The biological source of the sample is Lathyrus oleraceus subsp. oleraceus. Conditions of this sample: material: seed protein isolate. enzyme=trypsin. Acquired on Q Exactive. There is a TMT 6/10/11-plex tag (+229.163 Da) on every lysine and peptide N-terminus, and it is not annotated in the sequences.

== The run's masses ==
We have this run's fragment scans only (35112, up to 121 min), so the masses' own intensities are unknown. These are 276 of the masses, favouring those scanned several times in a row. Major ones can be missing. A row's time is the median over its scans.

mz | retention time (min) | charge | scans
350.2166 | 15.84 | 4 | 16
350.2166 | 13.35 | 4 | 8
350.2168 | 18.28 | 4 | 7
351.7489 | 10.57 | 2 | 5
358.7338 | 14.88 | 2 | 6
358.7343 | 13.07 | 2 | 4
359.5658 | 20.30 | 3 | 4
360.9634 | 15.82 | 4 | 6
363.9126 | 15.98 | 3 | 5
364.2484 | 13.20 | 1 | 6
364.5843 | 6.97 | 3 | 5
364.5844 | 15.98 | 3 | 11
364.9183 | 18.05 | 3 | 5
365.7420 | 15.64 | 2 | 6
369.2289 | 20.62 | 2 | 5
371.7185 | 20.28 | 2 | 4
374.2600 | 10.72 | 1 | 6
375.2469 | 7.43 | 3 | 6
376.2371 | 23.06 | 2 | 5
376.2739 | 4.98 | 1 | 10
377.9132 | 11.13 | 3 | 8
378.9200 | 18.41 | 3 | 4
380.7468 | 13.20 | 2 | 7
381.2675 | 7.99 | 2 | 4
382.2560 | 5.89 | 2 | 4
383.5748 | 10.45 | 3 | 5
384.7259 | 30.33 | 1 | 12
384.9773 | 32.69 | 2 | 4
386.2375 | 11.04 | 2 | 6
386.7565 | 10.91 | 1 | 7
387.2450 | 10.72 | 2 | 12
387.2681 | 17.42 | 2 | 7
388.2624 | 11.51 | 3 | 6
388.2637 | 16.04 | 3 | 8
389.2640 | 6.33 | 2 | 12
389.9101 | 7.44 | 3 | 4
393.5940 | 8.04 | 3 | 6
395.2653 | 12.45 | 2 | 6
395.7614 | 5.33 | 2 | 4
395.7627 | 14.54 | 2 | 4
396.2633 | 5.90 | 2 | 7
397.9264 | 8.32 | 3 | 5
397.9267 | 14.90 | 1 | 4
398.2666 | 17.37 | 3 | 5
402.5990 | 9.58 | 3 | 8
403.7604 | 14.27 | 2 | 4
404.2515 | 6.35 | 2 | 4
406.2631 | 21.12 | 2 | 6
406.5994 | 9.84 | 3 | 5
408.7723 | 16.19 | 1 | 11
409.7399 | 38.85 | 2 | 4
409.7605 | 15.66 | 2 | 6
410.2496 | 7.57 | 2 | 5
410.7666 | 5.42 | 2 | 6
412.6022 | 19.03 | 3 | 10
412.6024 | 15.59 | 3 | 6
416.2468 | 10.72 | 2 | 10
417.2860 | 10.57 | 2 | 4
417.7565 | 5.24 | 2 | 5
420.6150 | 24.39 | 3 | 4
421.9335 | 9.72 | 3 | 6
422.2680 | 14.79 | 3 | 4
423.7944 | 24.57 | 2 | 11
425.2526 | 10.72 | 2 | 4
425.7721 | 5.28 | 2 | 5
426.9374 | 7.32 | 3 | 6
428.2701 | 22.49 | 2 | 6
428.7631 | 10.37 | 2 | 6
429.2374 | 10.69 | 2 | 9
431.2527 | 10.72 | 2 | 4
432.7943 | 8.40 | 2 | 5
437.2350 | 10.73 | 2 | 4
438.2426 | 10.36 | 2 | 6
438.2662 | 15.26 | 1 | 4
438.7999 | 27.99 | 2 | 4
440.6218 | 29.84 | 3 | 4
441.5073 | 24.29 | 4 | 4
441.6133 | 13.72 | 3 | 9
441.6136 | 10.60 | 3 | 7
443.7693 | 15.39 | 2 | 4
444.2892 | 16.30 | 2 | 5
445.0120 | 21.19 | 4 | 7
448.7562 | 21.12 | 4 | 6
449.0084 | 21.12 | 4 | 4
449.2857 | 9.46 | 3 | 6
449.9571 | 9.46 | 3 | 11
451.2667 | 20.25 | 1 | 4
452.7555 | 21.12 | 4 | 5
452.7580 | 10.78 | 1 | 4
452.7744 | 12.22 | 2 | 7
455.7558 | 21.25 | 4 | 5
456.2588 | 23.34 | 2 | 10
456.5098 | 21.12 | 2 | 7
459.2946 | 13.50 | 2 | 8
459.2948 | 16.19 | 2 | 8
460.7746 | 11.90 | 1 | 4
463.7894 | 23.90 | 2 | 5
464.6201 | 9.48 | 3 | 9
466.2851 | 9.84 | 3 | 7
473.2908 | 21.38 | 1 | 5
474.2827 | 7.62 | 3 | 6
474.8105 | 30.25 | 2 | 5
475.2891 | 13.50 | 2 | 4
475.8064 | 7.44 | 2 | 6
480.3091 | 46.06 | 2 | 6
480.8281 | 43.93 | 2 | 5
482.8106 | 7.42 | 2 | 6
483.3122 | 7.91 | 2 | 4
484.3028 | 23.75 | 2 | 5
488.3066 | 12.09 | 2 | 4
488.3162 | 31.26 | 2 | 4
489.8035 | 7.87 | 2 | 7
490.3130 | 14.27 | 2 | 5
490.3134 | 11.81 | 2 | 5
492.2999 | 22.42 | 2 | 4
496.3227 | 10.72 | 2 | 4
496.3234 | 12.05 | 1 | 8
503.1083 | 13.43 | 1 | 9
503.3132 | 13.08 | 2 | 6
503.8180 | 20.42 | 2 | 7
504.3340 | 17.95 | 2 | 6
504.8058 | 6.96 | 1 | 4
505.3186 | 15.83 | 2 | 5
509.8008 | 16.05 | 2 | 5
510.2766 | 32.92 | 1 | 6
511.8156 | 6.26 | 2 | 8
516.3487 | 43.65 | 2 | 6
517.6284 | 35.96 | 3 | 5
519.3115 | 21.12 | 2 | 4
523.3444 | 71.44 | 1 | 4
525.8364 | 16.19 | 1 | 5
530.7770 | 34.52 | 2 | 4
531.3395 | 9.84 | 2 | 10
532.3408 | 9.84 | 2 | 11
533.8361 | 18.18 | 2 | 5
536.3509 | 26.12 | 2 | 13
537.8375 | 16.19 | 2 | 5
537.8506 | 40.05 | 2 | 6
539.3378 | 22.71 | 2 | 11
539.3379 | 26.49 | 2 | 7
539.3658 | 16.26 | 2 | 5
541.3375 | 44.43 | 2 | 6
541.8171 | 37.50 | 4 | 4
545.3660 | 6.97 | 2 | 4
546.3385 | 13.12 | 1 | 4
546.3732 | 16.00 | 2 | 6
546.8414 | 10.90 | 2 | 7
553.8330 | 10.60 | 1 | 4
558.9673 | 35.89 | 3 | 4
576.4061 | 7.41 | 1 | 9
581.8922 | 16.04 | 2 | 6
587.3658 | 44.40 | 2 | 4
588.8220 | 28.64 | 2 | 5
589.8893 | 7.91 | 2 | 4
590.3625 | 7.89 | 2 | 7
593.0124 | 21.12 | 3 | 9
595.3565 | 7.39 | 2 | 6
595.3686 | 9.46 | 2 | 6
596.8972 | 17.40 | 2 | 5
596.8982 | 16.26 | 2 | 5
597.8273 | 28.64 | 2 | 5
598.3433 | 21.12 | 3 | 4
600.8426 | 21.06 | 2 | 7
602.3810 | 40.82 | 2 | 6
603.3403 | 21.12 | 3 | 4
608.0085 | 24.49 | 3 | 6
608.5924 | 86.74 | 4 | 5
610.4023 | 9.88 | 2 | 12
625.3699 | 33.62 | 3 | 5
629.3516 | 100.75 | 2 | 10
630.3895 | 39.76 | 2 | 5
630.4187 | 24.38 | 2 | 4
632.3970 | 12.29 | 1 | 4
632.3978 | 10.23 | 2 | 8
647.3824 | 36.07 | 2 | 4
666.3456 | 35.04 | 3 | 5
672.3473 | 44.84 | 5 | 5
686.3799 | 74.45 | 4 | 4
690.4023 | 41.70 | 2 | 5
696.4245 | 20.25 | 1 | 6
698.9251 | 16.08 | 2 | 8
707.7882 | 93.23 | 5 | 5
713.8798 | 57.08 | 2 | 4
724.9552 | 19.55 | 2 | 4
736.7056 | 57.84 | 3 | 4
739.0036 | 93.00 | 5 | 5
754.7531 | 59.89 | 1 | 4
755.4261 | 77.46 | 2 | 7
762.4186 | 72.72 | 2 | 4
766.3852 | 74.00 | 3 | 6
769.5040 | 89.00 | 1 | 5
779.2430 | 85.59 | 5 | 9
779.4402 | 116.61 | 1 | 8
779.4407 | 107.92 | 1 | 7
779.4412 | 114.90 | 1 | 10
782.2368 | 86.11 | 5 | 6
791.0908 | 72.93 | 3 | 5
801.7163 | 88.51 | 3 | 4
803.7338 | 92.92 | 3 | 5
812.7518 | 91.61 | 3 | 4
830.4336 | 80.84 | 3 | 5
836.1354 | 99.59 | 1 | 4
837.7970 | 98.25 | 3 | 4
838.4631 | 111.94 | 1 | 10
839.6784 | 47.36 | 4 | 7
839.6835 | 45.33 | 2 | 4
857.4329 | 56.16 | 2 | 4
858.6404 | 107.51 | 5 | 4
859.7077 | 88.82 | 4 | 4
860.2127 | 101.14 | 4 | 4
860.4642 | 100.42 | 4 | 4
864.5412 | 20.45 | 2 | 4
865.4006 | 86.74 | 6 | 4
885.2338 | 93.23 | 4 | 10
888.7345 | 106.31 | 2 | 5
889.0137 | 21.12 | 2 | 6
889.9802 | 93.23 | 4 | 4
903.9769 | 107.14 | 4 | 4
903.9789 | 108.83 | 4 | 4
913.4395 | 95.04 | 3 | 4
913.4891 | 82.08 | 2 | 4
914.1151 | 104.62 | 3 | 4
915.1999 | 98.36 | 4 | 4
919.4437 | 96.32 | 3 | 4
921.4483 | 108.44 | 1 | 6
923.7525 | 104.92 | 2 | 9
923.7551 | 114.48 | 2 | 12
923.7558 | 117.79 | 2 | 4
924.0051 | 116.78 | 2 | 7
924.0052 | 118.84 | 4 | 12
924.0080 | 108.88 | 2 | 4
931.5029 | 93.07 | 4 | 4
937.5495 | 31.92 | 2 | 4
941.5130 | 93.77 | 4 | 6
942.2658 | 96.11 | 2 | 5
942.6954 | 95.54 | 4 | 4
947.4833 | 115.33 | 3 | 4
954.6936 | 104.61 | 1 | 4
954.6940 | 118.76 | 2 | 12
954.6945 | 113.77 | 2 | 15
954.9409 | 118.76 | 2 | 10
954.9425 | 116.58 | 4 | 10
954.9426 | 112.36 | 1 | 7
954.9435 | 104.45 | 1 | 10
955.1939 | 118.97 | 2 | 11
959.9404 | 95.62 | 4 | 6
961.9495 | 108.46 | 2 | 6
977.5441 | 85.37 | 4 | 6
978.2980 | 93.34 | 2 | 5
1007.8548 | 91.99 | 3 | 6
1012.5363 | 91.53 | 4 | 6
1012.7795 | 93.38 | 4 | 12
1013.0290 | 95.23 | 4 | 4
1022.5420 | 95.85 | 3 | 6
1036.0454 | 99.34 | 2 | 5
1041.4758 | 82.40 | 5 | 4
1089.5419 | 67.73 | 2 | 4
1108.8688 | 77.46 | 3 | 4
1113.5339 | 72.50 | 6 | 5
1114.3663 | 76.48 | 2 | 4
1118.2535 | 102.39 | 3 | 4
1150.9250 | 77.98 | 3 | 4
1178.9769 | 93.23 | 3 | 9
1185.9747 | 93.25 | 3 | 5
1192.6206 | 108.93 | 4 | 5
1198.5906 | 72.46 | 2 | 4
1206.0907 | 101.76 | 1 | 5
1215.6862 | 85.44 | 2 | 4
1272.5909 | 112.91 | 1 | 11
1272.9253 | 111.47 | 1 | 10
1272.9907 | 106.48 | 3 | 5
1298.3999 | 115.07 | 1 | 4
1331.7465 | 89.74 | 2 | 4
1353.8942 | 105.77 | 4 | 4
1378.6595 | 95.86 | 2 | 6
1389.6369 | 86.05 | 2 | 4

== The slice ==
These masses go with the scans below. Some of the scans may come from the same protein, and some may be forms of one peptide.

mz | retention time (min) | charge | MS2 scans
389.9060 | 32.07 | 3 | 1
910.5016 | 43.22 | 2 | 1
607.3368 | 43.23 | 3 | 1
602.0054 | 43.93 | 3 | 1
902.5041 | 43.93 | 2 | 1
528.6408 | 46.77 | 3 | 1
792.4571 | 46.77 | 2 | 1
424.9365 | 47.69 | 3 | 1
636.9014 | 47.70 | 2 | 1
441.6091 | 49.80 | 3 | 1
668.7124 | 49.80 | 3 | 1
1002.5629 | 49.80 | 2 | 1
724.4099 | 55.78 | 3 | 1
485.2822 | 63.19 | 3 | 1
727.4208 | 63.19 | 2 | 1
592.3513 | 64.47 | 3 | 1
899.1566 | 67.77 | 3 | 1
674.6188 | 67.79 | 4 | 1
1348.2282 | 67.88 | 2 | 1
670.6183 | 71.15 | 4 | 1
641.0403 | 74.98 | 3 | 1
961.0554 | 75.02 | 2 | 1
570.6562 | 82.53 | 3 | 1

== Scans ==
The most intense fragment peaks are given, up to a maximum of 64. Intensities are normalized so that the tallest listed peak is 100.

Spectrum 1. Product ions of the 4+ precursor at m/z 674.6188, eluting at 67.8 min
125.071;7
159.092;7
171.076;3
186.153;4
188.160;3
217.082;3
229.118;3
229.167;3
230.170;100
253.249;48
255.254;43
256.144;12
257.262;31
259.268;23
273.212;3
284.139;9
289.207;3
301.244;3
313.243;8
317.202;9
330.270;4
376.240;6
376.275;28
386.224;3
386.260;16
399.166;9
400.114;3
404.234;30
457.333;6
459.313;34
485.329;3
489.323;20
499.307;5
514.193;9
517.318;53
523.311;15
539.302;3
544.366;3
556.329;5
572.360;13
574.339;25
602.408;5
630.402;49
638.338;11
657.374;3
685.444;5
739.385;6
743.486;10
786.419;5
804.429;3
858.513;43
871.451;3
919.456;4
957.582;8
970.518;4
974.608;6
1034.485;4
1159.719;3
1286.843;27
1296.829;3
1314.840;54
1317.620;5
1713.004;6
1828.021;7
Fragment assignments:
- 159.09: immonium W
- 217.08: internal TD
- 229.12: internal LD
- 230.17: cleaved tag
- 256.14: internal PW-CO
- 284.14: internal PW
- 289.21: a(1)
- 317.20: b(1)
- 376.24: a(2)
- 376.28: y(1)
- 386.22: b(2)-H2O
- 399.17: internal PWD
- 404.23: b(2)
- 457.33: internal VK
- 459.31: y(2)-CH4SO
- 489.32: a(3)
- 499.31: b(3)-H2O
- 514.19: internal PWDD
- 517.32: b(3)
- 523.31: y(2)
- 572.36: internal DVK
- 574.34: y(3)-CH4SO
- 602.41: a(4)
- 630.40: b(4)
- 638.34: y(3)
- 685.44: internal LDVK
- 739.39: y(4)
- 743.49: b(5)
- 804.43: y(5)-CH4SO
- 858.51: b(6)
- 919.46: y(6)-CH4SO
- 957.58: b(7)
- 970.52: b(13)-NH3^2
- 1034.49: y(7)-CH4SO
- 1286.84: a(8)
- 1296.83: b(8)-H2O
- 1314.84: b(8)
- 1317.62: y(9)-CH4SO
- 1713.00: b(11)
- 1828.02: b(12)
Match: SSILLDVKPWDDETDM(+15.99)K
Estimated probability: 0.99

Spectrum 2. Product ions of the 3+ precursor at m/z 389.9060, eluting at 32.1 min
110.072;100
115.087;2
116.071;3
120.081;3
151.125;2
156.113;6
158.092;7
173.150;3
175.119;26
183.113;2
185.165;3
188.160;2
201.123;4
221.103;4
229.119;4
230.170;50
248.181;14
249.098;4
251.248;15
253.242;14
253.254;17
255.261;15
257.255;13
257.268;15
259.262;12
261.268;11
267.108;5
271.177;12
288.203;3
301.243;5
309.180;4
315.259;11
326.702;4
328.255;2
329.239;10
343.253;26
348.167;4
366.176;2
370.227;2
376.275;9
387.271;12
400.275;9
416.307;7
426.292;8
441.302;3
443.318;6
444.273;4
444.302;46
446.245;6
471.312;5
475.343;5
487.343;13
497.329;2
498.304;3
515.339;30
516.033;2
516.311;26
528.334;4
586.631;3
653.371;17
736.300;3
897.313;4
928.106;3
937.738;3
Fragment assignments:
- 110.07: immonium H
- 158.09: y(1)-NH3
- 175.12: y(1)
- 201.12: internal EV-CO
- 229.12: internal EV
- 230.17: cleaved tag
- 249.10: internal HE-H2O
- 267.11: internal HE
- 271.18: y(2)-NH3
- 288.20: y(2)
- 315.26: a(1)
- 326.70: b(4)^2
- 343.25: b(1)
- 348.17: internal HEV-H2O
- 366.18: internal HEV
- 387.27: y(3)
- 416.31: a(2)
- 426.29: b(2)-H2O
- 444.30: b(2)
- 487.34: a(3)
- 497.33: b(3)-H2O
- 498.30: y(4)-H2O
- 515.34: b(3)
- 516.31: y(4)
- 653.37: y(5)
Match: LTAHEVLR
Estimated probability: 0.99

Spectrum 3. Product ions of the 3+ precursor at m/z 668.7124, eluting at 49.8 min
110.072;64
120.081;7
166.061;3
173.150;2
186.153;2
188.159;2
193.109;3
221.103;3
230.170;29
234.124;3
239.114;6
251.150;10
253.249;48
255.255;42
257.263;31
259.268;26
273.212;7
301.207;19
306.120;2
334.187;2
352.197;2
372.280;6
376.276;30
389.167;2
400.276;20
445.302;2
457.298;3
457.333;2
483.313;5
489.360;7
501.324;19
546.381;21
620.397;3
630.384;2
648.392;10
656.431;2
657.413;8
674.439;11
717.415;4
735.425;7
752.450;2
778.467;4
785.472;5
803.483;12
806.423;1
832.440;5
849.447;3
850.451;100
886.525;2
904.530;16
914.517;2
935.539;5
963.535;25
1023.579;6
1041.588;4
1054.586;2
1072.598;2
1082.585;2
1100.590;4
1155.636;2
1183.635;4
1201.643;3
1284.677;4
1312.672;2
Fragment assignments:
- 110.07: immonium H
- 120.08: immonium F
- 221.10: internal HT-H2O
- 230.17: cleaved tag
- 239.11: internal HT
- 251.15: internal LH
- 273.21: a(1)
- 301.21: b(1)
- 334.19: internal LHT-H2O
- 352.20: internal LHT
- 372.28: a(2)
- 376.28: y(1)
- 400.28: b(2)
- 483.31: b(3)-H2O
- 489.36: y(2)
- 501.32: b(3)
- 546.38: y(3)
- 620.40: a(4)
- 630.38: b(4)-H2O
- 648.39: b(4)
- 656.43: y(4)-H2O
- 657.41: y(4)-NH3
- 674.44: y(4)
- 717.42: b(5)-H2O
- 735.43: b(5)
- 785.47: y(5)-H2O
- 803.48: y(5)
- 832.44: b(6)-H2O
- 850.45: b(6)
- 886.53: y(6)-H2O
- 904.53: y(6)
- 935.54: a(7)
- 963.54: b(7)
- 1023.58: y(7)-H2O
- 1041.59: y(7)
- 1072.60: a(8)
- 1082.59: b(8)-H2O
- 1100.59: b(8)
- 1183.64: b(9)-H2O
- 1201.64: b(9)
- 1312.67: b(10)-H2O
Match: AVTFSDLHTEQGIK
Estimated probability: 0.99

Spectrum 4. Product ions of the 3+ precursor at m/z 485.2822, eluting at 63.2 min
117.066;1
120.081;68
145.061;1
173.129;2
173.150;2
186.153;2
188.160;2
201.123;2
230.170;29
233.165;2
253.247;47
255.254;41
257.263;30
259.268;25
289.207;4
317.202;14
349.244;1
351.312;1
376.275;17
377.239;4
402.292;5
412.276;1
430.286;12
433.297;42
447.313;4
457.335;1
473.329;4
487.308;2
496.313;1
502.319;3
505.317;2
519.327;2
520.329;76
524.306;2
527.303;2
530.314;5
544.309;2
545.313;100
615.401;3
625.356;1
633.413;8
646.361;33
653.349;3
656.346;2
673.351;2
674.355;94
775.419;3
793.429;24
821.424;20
Fragment assignments:
- 117.07: internal SG-CO
- 120.08: immonium F
- 145.06: internal SG
- 173.13: internal LS-CO
- 201.12: internal LS
- 230.17: cleaved tag
- 289.21: a(1)
- 317.20: b(1)
- 376.28: y(1)
- 402.29: a(2)
- 412.28: b(2)-H2O
- 430.29: b(2)
- 433.30: y(2)
- 502.32: y(3)-H2O
- 520.33: y(3)
- 527.30: b(3)-H2O
- 545.31: b(3)
- 615.40: y(4)-H2O
- 633.41: y(4)
- 646.36: a(4)
- 656.35: b(4)-H2O
- 674.36: b(4)
- 793.43: a(5)
- 821.42: b(5)
Match: SLDEFLSGK
Estimated probability: 0.99

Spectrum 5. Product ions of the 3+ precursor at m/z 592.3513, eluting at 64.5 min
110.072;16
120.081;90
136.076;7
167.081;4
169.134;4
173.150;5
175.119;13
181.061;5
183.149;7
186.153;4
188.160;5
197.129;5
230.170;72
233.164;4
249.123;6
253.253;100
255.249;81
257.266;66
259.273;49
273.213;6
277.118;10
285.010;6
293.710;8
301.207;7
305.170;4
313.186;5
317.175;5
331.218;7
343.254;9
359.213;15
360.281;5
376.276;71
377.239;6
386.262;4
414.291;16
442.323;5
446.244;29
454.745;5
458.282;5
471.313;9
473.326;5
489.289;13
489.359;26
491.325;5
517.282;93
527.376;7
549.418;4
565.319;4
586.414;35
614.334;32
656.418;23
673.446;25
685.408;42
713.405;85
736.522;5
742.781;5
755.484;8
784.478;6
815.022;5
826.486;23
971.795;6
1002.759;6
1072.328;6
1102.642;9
Fragment assignments:
- 120.08: immonium F
- 169.13: internal PV-CO
- 197.13: internal PV
- 230.17: cleaved tag
- 249.12: internal FE-CO
- 277.12: internal FE
- 293.71: y(3)^2
- 331.22: a(1)
- 359.21: b(1)
- 376.28: y(1)
- 446.24: b(2)
- 489.29: a(3)
- 489.36: y(2)
- 517.28: b(3)
- 586.41: y(3)
- 614.33: b(4)
- 656.42: y(4)-NH3
- 673.45: y(4)
- 685.41: a(5)
- 713.41: b(5)
- 784.48: y(5)-H2O
- 826.49: b(6)
Match: ESAPVIFESPIK
Estimated probability: 0.99

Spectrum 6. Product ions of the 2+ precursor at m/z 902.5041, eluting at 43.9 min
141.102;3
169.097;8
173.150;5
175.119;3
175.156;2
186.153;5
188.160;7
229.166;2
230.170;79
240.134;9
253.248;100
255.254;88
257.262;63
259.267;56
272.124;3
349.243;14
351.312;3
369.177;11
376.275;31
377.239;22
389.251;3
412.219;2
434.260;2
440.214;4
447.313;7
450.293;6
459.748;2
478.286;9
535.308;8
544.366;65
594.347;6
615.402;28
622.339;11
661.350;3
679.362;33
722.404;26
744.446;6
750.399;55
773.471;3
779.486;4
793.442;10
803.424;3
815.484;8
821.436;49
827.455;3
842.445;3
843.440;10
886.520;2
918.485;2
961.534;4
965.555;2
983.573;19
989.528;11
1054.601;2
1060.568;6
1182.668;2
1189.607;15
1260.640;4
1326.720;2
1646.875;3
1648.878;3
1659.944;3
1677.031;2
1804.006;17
Fragment assignments:
- 141.10: internal AP-CO
- 169.10: internal AP
- 230.17: cleaved tag
- 240.13: internal AAP
- 272.12: internal AAE
- 349.24: a(1)
- 369.18: internal PAAE
- 376.28: y(1)
- 377.24: b(1)
- 440.21: internal PAAEA
- 447.31: y(2)
- 450.29: a(2)
- 478.29: b(2)
- 535.31: b(3)
- 544.37: y(3)
- 594.35: a(4)
- 615.40: y(4)
- 622.34: b(4)
- 661.35: b(5)-H2O
- 679.36: b(5)
- 722.40: a(6)
- 744.45: y(5)
- 750.40: b(6)
- 793.44: a(7)
- 803.42: b(7)-H2O
- 815.48: y(6)
- 821.44: b(7)
- 886.52: y(7)
- 918.49: b(8)
- 961.53: a(9)
- 965.56: y(8)-H2O
- 983.57: y(8)
- 989.53: b(9)
- 1054.60: y(9)
- 1060.57: b(10)
- 1182.67: y(11)
- 1189.61: b(11)
- 1260.64: b(12)
- 1326.72: y(13)
- 1804.01: precursor
Match: FTGSGAAPAAEAPAK
Estimated probability: 0.99

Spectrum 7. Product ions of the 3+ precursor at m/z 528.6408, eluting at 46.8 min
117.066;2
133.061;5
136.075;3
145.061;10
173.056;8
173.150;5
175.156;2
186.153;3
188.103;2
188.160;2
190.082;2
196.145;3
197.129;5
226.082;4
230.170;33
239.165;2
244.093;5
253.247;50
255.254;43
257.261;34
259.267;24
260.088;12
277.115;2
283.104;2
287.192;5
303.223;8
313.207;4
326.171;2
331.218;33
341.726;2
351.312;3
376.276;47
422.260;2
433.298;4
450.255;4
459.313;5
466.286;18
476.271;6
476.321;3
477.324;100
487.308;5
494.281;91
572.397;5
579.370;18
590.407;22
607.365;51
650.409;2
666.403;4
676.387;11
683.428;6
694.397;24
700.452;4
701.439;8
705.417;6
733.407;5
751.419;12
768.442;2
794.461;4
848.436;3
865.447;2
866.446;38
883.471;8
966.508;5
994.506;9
Fragment assignments:
- 117.07: internal SG-CO
- 136.08: immonium Y
- 145.06: internal SG
- 173.06: internal GD
- 230.17: cleaved tag
- 239.17: y(2)^2
- 244.09: internal DQ
- 260.09: internal SGD
- 287.19: y(3)-NH3^2
- 303.22: a(1)
- 331.22: b(1)
- 376.28: y(1)
- 459.31: y(2)-H2O
- 466.29: a(2)
- 476.27: b(2)-H2O
- 477.32: y(2)
- 494.28: b(2)
- 572.40: y(3)-H2O
- 579.37: a(3)
- 590.41: y(3)
- 607.37: b(3)
- 666.40: a(4)
- 676.39: b(4)-H2O
- 694.40: b(4)
- 700.45: y(4)-H2O
- 701.44: y(4)-NH3
- 733.41: b(5)-H2O
- 751.42: b(5)
- 848.44: b(6)-H2O
- 866.45: b(6)
- 966.51: a(7)
- 994.51: b(7)
Match: TYISGDQLTK
Estimated probability: 0.99

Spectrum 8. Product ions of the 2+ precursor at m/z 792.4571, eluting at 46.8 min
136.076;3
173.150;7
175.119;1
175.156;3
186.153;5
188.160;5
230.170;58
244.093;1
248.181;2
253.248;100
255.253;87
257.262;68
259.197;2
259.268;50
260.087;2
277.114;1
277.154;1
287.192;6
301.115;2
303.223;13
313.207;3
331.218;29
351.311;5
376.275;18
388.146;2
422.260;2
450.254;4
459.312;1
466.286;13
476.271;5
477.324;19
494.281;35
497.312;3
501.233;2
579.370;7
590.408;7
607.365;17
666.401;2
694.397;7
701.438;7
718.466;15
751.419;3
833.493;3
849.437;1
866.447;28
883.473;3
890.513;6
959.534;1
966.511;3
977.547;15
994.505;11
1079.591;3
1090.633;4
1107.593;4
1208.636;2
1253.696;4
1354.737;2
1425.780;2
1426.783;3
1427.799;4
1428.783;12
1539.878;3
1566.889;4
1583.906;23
Same neutral mass as scan 7, at another charge and at about the same time. Shared peaks include that scan's b(3), b(4), b(5), b(6), b(7), y(1), y(2) and y(3).
Fragment assignments:
- 136.08: immonium Y
- 230.17: cleaved tag
- 260.09: internal SGD
- 301.12: internal GDQ
- 303.22: a(1)
- 331.22: b(1)
- 376.28: y(1)
- 388.15: internal SGDQ
- 459.31: y(2)-H2O
- 466.29: a(2)
- 476.27: b(2)-H2O
- 477.32: y(2)
- 494.28: b(2)
- 579.37: a(3)
- 590.41: y(3)
- 607.37: b(3)
- 666.40: a(4)
- 694.40: b(4)
- 701.44: y(4)-NH3
- 718.47: y(4)
- 751.42: b(5)
- 833.49: y(5)
- 866.45: b(6)
- 890.51: y(6)
- 959.53: y(7)-H2O
- 966.51: a(7)
- 977.55: y(7)
- 994.51: b(7)
- 1079.59: a(8)
- 1090.63: y(8)
- 1107.59: b(8)
- 1208.64: b(9)
- 1253.70: y(9)
- 1583.91: precursor
Match: TYISGDQLTK
Estimated probability: 0.99

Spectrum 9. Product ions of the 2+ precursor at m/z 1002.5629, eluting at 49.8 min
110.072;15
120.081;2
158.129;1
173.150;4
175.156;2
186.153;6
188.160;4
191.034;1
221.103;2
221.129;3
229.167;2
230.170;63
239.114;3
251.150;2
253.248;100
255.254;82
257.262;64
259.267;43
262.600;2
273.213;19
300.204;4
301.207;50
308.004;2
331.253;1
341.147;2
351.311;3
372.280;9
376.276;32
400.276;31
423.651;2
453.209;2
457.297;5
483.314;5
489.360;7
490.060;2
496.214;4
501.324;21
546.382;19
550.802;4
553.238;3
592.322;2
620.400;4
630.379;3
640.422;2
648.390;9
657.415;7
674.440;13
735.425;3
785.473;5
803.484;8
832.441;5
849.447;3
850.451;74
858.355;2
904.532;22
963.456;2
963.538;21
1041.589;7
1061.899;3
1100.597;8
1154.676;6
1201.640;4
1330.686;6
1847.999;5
Same neutral mass as scan 3, in a different charge state and at about the same time. Recurring here: that scan's b(9), y(1), y(2), y(3), y(4), y(5), y(6) and y(7).
Fragment assignments:
- 110.07: immonium H
- 120.08: immonium F
- 221.10: internal HT-H2O
- 230.17: cleaved tag
- 239.11: internal HT
- 251.15: internal LH
- 273.21: a(1)
- 301.21: b(1)
- 372.28: a(2)
- 376.28: y(1)
- 400.28: b(2)
- 453.21: internal SDLH
- 483.31: b(3)-H2O
- 489.36: y(2)
- 496.21: internal HTEQ
- 501.32: b(3)
- 546.38: y(3)
- 550.80: b(8)^2
- 592.32: b(9)-H2O^2
- 620.40: a(4)
- 630.38: b(4)-H2O
- 648.39: b(4)
- 657.42: y(4)-NH3
- 674.44: y(4)
- 735.43: b(5)
- 785.47: y(5)-H2O
- 803.48: y(5)
- 832.44: b(6)-H2O
- 850.45: b(6)
- 904.53: y(6)
- 963.54: b(7)
- 1041.59: y(7)
- 1100.60: b(8)
- 1154.68: y(8)
- 1201.64: b(9)
- 1330.69: b(10)
Match: AVTFSDLHTEQGIK
Estimated probability: 0.99

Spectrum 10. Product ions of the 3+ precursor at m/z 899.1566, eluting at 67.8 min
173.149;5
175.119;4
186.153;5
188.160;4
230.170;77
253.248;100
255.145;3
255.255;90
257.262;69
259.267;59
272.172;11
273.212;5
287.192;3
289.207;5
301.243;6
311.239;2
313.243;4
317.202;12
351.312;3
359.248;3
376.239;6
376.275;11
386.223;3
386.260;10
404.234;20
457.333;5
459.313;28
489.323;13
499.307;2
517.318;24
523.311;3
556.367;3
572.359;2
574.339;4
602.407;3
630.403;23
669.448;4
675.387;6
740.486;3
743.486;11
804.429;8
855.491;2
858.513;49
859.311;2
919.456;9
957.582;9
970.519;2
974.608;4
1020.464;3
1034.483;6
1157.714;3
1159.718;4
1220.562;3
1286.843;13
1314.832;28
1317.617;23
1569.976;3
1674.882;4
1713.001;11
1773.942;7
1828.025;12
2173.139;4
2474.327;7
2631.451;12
Same neutral mass as scan 1, at another charge and at about the same time. Shared peaks include scan 1's b(5), b(6), b(7), b(8), b(11), b(12), y(1) and y(2).
Fragment assignments:
- 230.17: cleaved tag
- 289.21: a(1)
- 317.20: b(1)
- 359.25: y(1)-NH3
- 376.24: a(2)
- 376.28: y(1)
- 386.22: b(2)-H2O
- 404.23: b(2)
- 459.31: y(2)-CH4SO
- 489.32: a(3)
- 499.31: b(3)-H2O
- 517.32: b(3)
- 523.31: y(2)
- 572.36: internal DVK
- 574.34: y(3)-CH4SO
- 602.41: a(4)
- 630.40: b(4)
- 675.39: y(4)-CH4SO
- 743.49: b(5)
- 804.43: y(5)-CH4SO
- 858.51: b(6)
- 919.46: y(6)-CH4SO
- 957.58: b(7)
- 970.52: b(13)-NH3^2
- 1034.48: y(7)-CH4SO
- 1220.56: y(8)-CH4SO
- 1286.84: a(8)
- 1314.83: b(8)
- 1317.62: y(9)-CH4SO
- 1674.88: y(10)-CH4SO
- 1713.00: b(11)
- 1773.94: y(11)-CH4SO
- 1828.03: b(12)
- 2173.14: b(15)
Match: SSILLDVKPWDDETDM(+15.99)K
Estimated probability: 0.99

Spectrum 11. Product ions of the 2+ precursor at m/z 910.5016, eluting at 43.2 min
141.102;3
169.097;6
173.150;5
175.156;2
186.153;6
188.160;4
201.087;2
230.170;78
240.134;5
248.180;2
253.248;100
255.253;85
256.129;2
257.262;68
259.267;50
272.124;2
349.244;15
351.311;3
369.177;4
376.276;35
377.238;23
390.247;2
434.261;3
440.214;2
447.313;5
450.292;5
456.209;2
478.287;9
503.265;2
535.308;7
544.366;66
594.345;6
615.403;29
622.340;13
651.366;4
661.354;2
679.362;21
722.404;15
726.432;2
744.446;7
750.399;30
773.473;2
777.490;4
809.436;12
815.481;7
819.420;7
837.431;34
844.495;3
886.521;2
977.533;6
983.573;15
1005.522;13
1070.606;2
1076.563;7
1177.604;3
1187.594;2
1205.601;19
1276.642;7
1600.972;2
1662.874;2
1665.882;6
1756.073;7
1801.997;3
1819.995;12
Fragment assignments: no ion series assigned
Match: no peptide assigned

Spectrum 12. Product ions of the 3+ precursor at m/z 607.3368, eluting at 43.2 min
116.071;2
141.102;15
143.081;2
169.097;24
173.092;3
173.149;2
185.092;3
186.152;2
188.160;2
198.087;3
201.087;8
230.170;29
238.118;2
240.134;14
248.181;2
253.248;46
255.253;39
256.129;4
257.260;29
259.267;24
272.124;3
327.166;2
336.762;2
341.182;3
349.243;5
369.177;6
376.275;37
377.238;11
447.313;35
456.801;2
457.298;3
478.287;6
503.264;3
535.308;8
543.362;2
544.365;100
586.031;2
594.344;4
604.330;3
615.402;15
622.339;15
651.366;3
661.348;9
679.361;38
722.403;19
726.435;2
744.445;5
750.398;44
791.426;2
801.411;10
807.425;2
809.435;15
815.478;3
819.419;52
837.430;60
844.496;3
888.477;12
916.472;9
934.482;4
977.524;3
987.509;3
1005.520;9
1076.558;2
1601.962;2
Fragment assignments: no ion series assigned
Match: no confident match

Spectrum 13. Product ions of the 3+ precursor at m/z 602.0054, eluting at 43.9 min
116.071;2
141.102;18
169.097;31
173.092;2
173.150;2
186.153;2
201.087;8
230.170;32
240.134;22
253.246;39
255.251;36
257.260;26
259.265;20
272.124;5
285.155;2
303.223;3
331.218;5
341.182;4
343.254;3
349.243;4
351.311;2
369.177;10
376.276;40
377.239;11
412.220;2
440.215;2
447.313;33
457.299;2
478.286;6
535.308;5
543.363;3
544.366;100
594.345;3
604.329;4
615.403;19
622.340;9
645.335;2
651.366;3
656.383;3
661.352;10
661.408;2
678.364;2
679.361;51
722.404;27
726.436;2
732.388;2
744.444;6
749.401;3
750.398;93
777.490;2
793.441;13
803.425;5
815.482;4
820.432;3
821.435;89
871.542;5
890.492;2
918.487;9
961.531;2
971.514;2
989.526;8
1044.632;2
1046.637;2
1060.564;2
The same neutral mass as scan 6, in a different charge state and at about the same time. Shared peaks include scan 6's b(9), b(10), y(1), y(2), y(3), y(4), y(5) and y(6).
Fragment assignments:
- 141.10: internal AP-CO
- 169.10: internal AP
- 173.09: internal AE-CO
- 201.09: internal AE
- 230.17: cleaved tag
- 240.13: internal AAP
- 272.12: internal AAE
- 349.24: a(1)
- 369.18: internal PAAE
- 376.28: y(1)
- 377.24: b(1)
- 440.22: internal PAAEA
- 447.31: y(2)
- 478.29: b(2)
- 535.31: b(3)
- 544.37: y(3)
- 594.35: a(4)
- 604.33: b(4)-H2O
- 615.40: y(4)
- 622.34: b(4)
- 651.37: a(5)
- 661.35: b(5)-H2O
- 679.36: b(5)
- 722.40: a(6)
- 726.44: y(5)-H2O
- 732.39: b(6)-H2O
- 744.44: y(5)
- 750.40: b(6)
- 793.44: a(7)
- 803.43: b(7)-H2O
- 815.48: y(6)
- 821.44: b(7)
- 890.49: a(8)
- 918.49: b(8)
- 961.53: a(9)
- 971.51: b(9)-H2O
- 989.53: b(9)
- 1060.56: b(10)
Match: FTGSGAAPAAEAPAK
Estimated probability: 0.99

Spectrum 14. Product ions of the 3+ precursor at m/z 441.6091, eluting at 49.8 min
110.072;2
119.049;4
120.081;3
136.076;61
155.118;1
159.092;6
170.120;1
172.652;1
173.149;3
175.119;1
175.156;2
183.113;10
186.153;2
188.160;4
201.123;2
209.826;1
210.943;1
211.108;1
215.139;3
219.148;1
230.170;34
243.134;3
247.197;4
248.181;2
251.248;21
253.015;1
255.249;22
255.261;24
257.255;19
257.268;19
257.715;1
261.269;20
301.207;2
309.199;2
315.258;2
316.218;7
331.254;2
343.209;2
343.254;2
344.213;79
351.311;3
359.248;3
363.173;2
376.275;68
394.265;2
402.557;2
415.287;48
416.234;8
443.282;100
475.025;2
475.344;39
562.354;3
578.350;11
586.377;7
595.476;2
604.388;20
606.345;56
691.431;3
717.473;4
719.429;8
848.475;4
Fragment assignments:
- 136.08: immonium Y
- 215.14: internal LE-CO
- 230.17: cleaved tag
- 243.13: internal LE
- 316.22: a(1)
- 344.21: b(1)
- 359.25: y(1)-NH3
- 376.28: y(1)
- 415.29: a(2)
- 443.28: b(2)
- 475.34: y(2)
- 578.35: a(3)
- 586.38: y(3)-H2O
- 604.39: y(3)
- 606.35: b(3)
- 691.43: a(4)
- 717.47: y(4)
- 719.43: b(4)
- 848.48: b(5)
Match: NVYLEVK
Estimated probability: 0.99

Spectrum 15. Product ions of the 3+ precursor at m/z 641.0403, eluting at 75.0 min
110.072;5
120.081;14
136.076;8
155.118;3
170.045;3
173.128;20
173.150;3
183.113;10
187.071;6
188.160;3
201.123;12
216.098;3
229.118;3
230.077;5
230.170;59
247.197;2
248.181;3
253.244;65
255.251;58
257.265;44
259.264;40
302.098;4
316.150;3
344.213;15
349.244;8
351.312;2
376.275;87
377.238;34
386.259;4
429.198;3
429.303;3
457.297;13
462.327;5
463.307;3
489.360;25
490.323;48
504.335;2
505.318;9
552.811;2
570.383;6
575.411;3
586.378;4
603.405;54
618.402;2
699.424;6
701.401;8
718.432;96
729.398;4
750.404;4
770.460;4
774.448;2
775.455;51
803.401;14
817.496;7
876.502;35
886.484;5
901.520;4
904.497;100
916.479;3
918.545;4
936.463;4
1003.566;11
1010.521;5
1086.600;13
Fragment assignments:
- 120.08: immonium F
- 173.13: internal VT-CO
- 183.11: internal VT-H2O
- 187.07: internal GE
- 201.12: internal VT
- 229.12: internal LD
- 230.08: internal DN
- 230.17: cleaved tag
- 302.10: internal DGE
- 316.15: internal TVD
- 349.24: a(1)
- 376.28: y(1)
- 377.24: b(1)
- 462.33: a(2)
- 489.36: y(2)
- 490.32: b(2)
- 575.41: a(3)
- 586.38: y(3)-NH3
- 603.41: b(3)
- 701.40: y(4)-NH3
- 718.43: b(4)
- 775.46: b(5)
- 817.50: y(5)
- 876.50: a(6)
- 886.48: b(6)-H2O
- 901.52: y(6)-NH3
- 904.50: b(6)
- 918.55: y(6)
- 1003.57: b(7)
- 1086.60: b(8)-H2O
Match: FLLDGEVTVDNIK
Estimated probability: 0.99

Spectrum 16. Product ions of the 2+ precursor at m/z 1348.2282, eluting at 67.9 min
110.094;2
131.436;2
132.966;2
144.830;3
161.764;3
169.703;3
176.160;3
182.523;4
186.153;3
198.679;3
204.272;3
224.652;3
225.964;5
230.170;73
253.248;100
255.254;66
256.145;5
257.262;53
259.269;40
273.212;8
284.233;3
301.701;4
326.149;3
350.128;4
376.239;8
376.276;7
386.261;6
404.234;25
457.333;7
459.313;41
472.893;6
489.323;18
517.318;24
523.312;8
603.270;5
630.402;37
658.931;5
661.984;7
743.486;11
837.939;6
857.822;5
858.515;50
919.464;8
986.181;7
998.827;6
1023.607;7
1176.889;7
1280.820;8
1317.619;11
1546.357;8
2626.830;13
The same neutral mass as scan 1, in a different charge state and at about the same time. Shared peaks include that scan's b(2), b(3), b(4), b(5), b(6), y(1) and y(2).
Fragment assignments:
- 230.17: cleaved tag
- 376.24: a(2)
- 376.28: y(1)
- 404.23: b(2)
- 459.31: y(2)-CH4SO
- 489.32: a(3)
- 517.32: b(3)
- 523.31: y(2)
- 630.40: b(4)
- 743.49: b(5)
- 858.52: b(6)
- 1317.62: y(9)-CH4SO
Match: SSILLDVKPWDDETDM(+15.99)K
Estimated probability: 0.90

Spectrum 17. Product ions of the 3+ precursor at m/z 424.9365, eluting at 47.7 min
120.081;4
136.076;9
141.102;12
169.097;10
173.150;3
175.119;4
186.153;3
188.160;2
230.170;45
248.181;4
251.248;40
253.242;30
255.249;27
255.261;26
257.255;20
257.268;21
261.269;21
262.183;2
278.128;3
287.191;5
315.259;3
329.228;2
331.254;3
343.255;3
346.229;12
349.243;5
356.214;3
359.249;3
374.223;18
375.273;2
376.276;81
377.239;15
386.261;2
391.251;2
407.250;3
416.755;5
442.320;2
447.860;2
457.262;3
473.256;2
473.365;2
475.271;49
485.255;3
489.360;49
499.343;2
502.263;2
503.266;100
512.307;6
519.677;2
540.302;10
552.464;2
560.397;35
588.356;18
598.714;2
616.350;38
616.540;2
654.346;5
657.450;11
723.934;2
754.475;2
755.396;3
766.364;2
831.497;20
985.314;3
Fragment assignments:
- 141.10: internal PA-CO
- 169.10: internal PA
- 230.17: cleaved tag
- 287.19: b(1)
- 329.23: y(4)^2
- 346.23: a(2)
- 356.21: b(2)-H2O
- 359.25: y(1)-NH3
- 374.22: b(2)
- 376.28: y(1)
- 475.27: a(3)
- 485.26: b(3)-H2O
- 489.36: y(2)
- 503.27: b(3)
- 560.40: y(3)
- 588.36: a(4)
- 616.35: b(4)
- 657.45: y(4)
Match: GSELPALK
Estimated probability: 0.99

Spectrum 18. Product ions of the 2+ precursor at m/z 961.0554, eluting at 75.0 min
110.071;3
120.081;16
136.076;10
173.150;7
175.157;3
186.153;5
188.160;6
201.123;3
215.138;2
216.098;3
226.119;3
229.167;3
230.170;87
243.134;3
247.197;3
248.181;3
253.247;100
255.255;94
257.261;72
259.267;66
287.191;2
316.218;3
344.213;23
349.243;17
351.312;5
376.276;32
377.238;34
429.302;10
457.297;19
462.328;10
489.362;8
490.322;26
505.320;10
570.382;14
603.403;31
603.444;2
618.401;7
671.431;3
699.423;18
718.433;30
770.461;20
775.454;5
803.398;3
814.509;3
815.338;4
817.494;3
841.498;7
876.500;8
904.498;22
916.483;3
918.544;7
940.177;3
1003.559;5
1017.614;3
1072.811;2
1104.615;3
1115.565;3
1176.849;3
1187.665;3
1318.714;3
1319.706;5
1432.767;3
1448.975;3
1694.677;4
Same neutral mass as scan 15, in a different charge state and at about the same time. The peaks in common include scan 15's b(4), b(5), b(6), b(7), y(1), y(2), y(5) and y(6).
Fragment assignments:
- 120.08: immonium F
- 230.17: cleaved tag
- 349.24: a(1)
- 376.28: y(1)
- 377.24: b(1)
- 462.33: a(2)
- 489.36: y(2)
- 490.32: b(2)
- 603.40: b(3)
- 718.43: b(4)
- 775.45: b(5)
- 817.49: y(5)
- 876.50: a(6)
- 904.50: b(6)
- 918.54: y(6)
- 1003.56: b(7)
- 1017.61: y(7)
- 1104.62: b(8)
- 1318.71: b(10)
- 1319.71: b(10) iso1
Match: FLLDGEVTVDNIK
Estimated probability: 0.99

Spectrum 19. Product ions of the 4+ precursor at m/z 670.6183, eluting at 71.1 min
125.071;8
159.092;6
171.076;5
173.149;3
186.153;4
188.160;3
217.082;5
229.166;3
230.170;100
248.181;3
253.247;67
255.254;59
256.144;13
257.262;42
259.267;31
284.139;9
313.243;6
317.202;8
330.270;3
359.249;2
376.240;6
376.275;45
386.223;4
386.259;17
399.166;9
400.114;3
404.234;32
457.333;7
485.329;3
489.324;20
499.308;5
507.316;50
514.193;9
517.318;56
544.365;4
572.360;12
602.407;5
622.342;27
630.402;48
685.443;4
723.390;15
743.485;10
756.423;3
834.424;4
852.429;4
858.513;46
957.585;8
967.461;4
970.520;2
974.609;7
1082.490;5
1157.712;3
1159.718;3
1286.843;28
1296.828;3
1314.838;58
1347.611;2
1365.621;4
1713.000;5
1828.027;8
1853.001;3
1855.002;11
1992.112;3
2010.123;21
Compared with scan 16, the neutral mass is about 16.00 Da lighter. Shared peaks include that scan's b(2), b(3), b(4), b(5), b(6) and y(1). Moved by the same mass: scan 16's y(2) to 507.32.
Fragment assignments:
- 159.09: immonium W
- 217.08: internal TD
- 230.17: cleaved tag
- 256.14: internal PW-CO
- 284.14: internal PW
- 317.20: b(1)
- 359.25: y(1)-NH3
- 376.24: a(2)
- 376.28: y(1)
- 386.22: b(2)-H2O
- 399.17: internal PWD
- 404.23: b(2)
- 457.33: internal VK
- 489.32: a(3)
- 499.31: b(3)-H2O
- 507.32: y(2)
- 514.19: internal PWDD
- 517.32: b(3)
- 572.36: internal DVK
- 602.41: a(4)
- 622.34: y(3)
- 630.40: b(4)
- 685.44: internal LDVK
- 723.39: y(4)
- 743.49: b(5)
- 756.42: internal KPWD
- 834.42: y(5)-H2O
- 852.43: y(5)
- 858.51: b(6)
- 957.59: b(7)
- 967.46: y(6)
- 970.52: b(13)-NH3^2
- 1082.49: y(7)
- 1286.84: a(8)
- 1296.83: b(8)-H2O
- 1314.84: b(8)
- 1347.61: y(9)-H2O
- 1365.62: y(9)
- 1713.00: b(11)
- 1828.03: b(12)
Match: SSILLDVKPWDDETDMK
Estimated probability: 0.99

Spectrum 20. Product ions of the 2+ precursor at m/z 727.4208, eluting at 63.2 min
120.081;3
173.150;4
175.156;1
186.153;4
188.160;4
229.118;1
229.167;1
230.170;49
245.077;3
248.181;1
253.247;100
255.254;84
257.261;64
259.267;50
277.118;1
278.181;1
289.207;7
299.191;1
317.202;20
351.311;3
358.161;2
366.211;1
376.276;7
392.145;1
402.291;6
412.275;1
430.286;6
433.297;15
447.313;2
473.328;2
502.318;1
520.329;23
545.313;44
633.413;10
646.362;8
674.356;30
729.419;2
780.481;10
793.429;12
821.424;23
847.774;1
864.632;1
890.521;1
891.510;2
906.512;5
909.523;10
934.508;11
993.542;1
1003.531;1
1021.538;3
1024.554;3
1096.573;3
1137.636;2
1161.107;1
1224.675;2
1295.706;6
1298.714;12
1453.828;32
Same neutral mass as scan 4, in a different charge state and at about the same time. The peaks in common include scan 4's b(2), b(3), b(4), b(5), y(1), y(2), y(3) and y(4).
Fragment assignments:
- 120.08: immonium F
- 230.17: cleaved tag
- 289.21: a(1)
- 317.20: b(1)
- 358.16: internal LDE
- 376.28: y(1)
- 392.15: internal DEF
- 402.29: a(2)
- 412.28: b(2)-H2O
- 430.29: b(2)
- 433.30: y(2)
- 502.32: y(3)-H2O
- 520.33: y(3)
- 545.31: b(3)
- 633.41: y(4)
- 646.36: a(4)
- 674.36: b(4)
- 780.48: y(5)
- 793.43: a(5)
- 821.42: b(5)
- 891.51: y(6)-H2O
- 906.51: a(6)
- 909.52: y(6)
- 934.51: b(6)
- 993.54: a(7)
- 1003.53: b(7)-H2O
- 1021.54: b(7)
- 1024.55: y(7)
- 1137.64: y(8)
- 1453.83: precursor
Match: SLDEFLSGK
Estimated probability: 0.99

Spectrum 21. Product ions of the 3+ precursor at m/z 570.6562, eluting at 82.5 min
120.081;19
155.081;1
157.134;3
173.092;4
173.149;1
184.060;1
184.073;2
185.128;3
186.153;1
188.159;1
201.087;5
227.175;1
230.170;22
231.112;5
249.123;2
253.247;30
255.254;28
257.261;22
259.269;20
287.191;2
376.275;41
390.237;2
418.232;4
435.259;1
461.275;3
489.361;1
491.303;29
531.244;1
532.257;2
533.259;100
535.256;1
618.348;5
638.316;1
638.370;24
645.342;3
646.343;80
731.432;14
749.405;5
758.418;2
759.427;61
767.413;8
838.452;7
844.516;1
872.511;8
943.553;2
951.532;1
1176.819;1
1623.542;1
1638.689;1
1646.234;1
Fragment assignments:
- 120.08: immonium F
- 157.13: internal LA-CO
- 173.09: internal AE-CO
- 185.13: internal LA
- 201.09: internal AE
- 227.18: internal LL
- 230.17: cleaved tag
- 287.19: b(1)
- 376.28: y(1)
- 390.24: a(2)
- 418.23: b(2)
- 491.30: y(2)
- 533.26: b(3)
- 618.35: a(4)
- 638.37: y(3)
- 646.34: b(4)
- 731.43: a(5)
- 749.41: y(4)-H2O
- 759.43: b(5)
- 767.41: y(4)
- 838.45: y(5)
- 844.52: a(6)
- 872.51: b(6)
- 943.55: b(7)
- 951.53: y(6)
Match: GMDLLLAEFDK
Estimated probability: 0.99

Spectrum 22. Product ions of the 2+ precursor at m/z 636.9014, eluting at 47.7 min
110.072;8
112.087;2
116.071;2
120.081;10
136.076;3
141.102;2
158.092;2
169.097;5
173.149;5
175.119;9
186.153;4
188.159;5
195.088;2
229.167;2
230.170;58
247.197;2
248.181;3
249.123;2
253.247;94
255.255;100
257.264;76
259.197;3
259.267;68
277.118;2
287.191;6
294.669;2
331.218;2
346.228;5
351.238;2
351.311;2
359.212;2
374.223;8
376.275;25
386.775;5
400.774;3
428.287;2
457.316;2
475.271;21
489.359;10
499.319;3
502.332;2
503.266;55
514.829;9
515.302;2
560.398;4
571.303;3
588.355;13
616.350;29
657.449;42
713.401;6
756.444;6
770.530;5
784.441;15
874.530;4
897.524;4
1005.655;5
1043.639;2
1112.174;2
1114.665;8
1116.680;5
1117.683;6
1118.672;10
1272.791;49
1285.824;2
The same neutral mass as scan 17, at another charge and at about the same time. Recurring here: that scan's b(1), b(2), b(3), b(4), y(1), y(2), y(3) and y(4).
Fragment assignments:
- 230.17: cleaved tag
- 259.20: a(1)
- 287.19: b(1)
- 346.23: a(2)
- 374.22: b(2)
- 376.28: y(1)
- 475.27: a(3)
- 489.36: y(2)
- 503.27: b(3)
- 560.40: y(3)
- 588.36: a(4)
- 616.35: b(4)
- 657.45: y(4)
- 713.40: b(5)
- 756.44: a(6)
- 770.53: y(5)
- 784.44: b(6)
- 897.52: b(7)
- 1272.79: precursor
Match: GSELPALK
Estimated probability: 0.99

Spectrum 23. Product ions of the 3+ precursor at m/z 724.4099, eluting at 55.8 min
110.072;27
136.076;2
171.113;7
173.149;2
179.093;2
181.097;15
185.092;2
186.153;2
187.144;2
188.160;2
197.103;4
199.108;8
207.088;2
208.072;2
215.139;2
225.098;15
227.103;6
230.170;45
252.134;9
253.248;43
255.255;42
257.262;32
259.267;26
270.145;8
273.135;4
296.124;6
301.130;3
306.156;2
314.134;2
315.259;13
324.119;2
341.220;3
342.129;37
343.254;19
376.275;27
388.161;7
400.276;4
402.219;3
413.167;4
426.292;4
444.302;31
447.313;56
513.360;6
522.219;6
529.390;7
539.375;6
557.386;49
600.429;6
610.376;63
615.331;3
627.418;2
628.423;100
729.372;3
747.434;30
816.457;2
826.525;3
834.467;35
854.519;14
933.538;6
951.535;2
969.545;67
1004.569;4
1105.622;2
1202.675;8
Fragment assignments:
- 110.07: immonium H
- 136.08: immonium Y
- 171.11: internal AV
- 181.10: internal PT-H2O
- 187.14: internal TL-CO
- 197.10: internal SH-CO
- 199.11: internal PT
- 207.09: internal SH-H2O
- 215.14: internal TL
- 225.10: internal SH
- 227.10: internal PE
- 230.17: cleaved tag
- 252.13: internal PTA-H2O
- 270.15: internal PTA
- 273.14: internal HY-CO
- 296.12: internal DPT-H2O
- 301.13: internal HY
- 314.13: internal DPT
- 315.26: a(1)
- 324.12: internal PED-H2O
- 342.13: internal PED
- 343.25: b(1)
- 376.28: y(1)
- 388.16: internal SHY
- 413.17: internal APED
- 426.29: b(2)-H2O
- 444.30: b(2)
- 447.31: y(2)
- 529.39: a(3)
- 539.38: b(3)-H2O
- 557.39: b(3)
- 600.43: a(4)
- 610.38: y(3)
- 628.42: b(4)
- 747.43: y(4)
- 816.46: y(5)-H2O
- 826.53: a(6)
- 834.47: y(5)
- 854.52: b(6)
- 933.54: y(6)
- 951.54: b(7)-H2O
- 969.55: b(7)
- 1004.57: y(7)
- 1105.62: y(8)
- 1202.68: y(9)
Match: ITLAPEDPTAVSHYAK
Estimated probability: 0.99

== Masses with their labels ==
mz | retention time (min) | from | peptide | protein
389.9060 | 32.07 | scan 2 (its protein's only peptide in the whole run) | LTAHEVLR | a variant or close relative of non-specific serine/threonine protein kinase (A0A9D4Y7X6) (rests on one peptide)
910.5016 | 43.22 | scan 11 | no label | -
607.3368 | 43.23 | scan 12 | no label | -
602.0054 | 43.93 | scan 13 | FTGSGAAPAAEAPAK | Translation elongation factor EF1B beta/delta subunit guanine nucleotide exchange domain-containing protein (A0A9D4Y628)
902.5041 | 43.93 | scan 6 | FTGSGAAPAAEAPAK | Translation elongation factor EF1B beta/delta subunit guanine nucleotide exchange domain-containing protein (A0A9D4Y628)
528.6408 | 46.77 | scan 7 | TYISGDQLTK | Translation elongation factor EF1B beta/delta subunit guanine nucleotide exchange domain-containing protein (A0A9D4Y628)
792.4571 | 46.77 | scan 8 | TYISGDQLTK | Translation elongation factor EF1B beta/delta subunit guanine nucleotide exchange domain-containing protein (A0A9D4Y628)
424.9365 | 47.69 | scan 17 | GSELPALK | ATP synthase 24 kDa subunit, mitochondrial (A0A9D4VI41)
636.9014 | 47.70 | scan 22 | GSELPALK | ATP synthase 24 kDa subunit, mitochondrial (A0A9D4VI41)
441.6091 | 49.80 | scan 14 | NVYLEVK | ATP synthase 24 kDa subunit, mitochondrial (A0A9D4VI41)
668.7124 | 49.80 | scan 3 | AVTFSDLHTEQGIK | Translation elongation factor EF1B beta/delta subunit guanine nucleotide exchange domain-containing protein (A0A9D4Y628)
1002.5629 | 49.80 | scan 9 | AVTFSDLHTEQGIK | Translation elongation factor EF1B beta/delta subunit guanine nucleotide exchange domain-containing protein (A0A9D4Y628)
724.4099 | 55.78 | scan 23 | ITLAPEDPTAVSHYAK | ATP synthase 24 kDa subunit, mitochondrial (A0A9D4VI41)
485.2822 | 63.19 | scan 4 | SLDEFLSGK | Translation elongation factor EF1B beta/delta subunit guanine nucleotide exchange domain-containing protein (A0A9D4Y628)
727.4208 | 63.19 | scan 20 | SLDEFLSGK | Translation elongation factor EF1B beta/delta subunit guanine nucleotide exchange domain-containing protein (A0A9D4Y628)
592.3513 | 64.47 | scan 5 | ESAPVIFESPIK | Protein disulfide-isomerase (A0A9D4VVN5)
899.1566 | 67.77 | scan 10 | SSILLDVKPWDDETDM(+15.99)K | Translation elongation factor EF1B beta/delta subunit guanine nucleotide exchange domain-containing protein (A0A9D4Y628)
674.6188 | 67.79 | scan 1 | SSILLDVKPWDDETDM(+15.99)K | Translation elongation factor EF1B beta/delta subunit guanine nucleotide exchange domain-containing protein (A0A9D4Y628)
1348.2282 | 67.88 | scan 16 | SSILLDVKPWDDETDM(+15.99)K | Translation elongation factor EF1B beta/delta subunit guanine nucleotide exchange domain-containing protein (A0A9D4Y628)
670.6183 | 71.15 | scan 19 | SSILLDVKPWDDETDMK | Translation elongation factor EF1B beta/delta subunit guanine nucleotide exchange domain-containing protein (A0A9D4Y628)
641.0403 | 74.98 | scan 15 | FLLDGEVTVDNIK | Protein disulfide-isomerase (A0A9D4VVN5)
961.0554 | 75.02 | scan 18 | FLLDGEVTVDNIK | Protein disulfide-isomerase (A0A9D4VVN5)
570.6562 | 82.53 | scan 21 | GMDLLLAEFDK | ATP synthase 24 kDa subunit, mitochondrial (A0A9D4VI41)

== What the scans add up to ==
- Scans 1, 3, 4, 6, 7, 8, 9, 10, 13, 16, 19 and 20: 5 peptides of Translation elongation factor EF1B beta/delta subunit guanine nucleotide exchange domain-containing protein (KIW84_020638, A0A9D4Y628). These scans cover residues 2-34, 78-92 and 136-152 of its 224 residues.
- Scans 5, 15 and 18: 2 peptides of Protein disulfide-isomerase (KIW84_076133, A0A9D4VVN5). These scans cover residues 318-329 and 400-412 of its 583 residues.
- Scans 14, 17, 21, 22 and 23: 4 peptides of ATP synthase 24 kDa subunit, mitochondrial (KIW84_071369, A0A9D4VI41). These scans cover residues 122-129, 136-142, 157-172 and 252-262 of its 328 residues.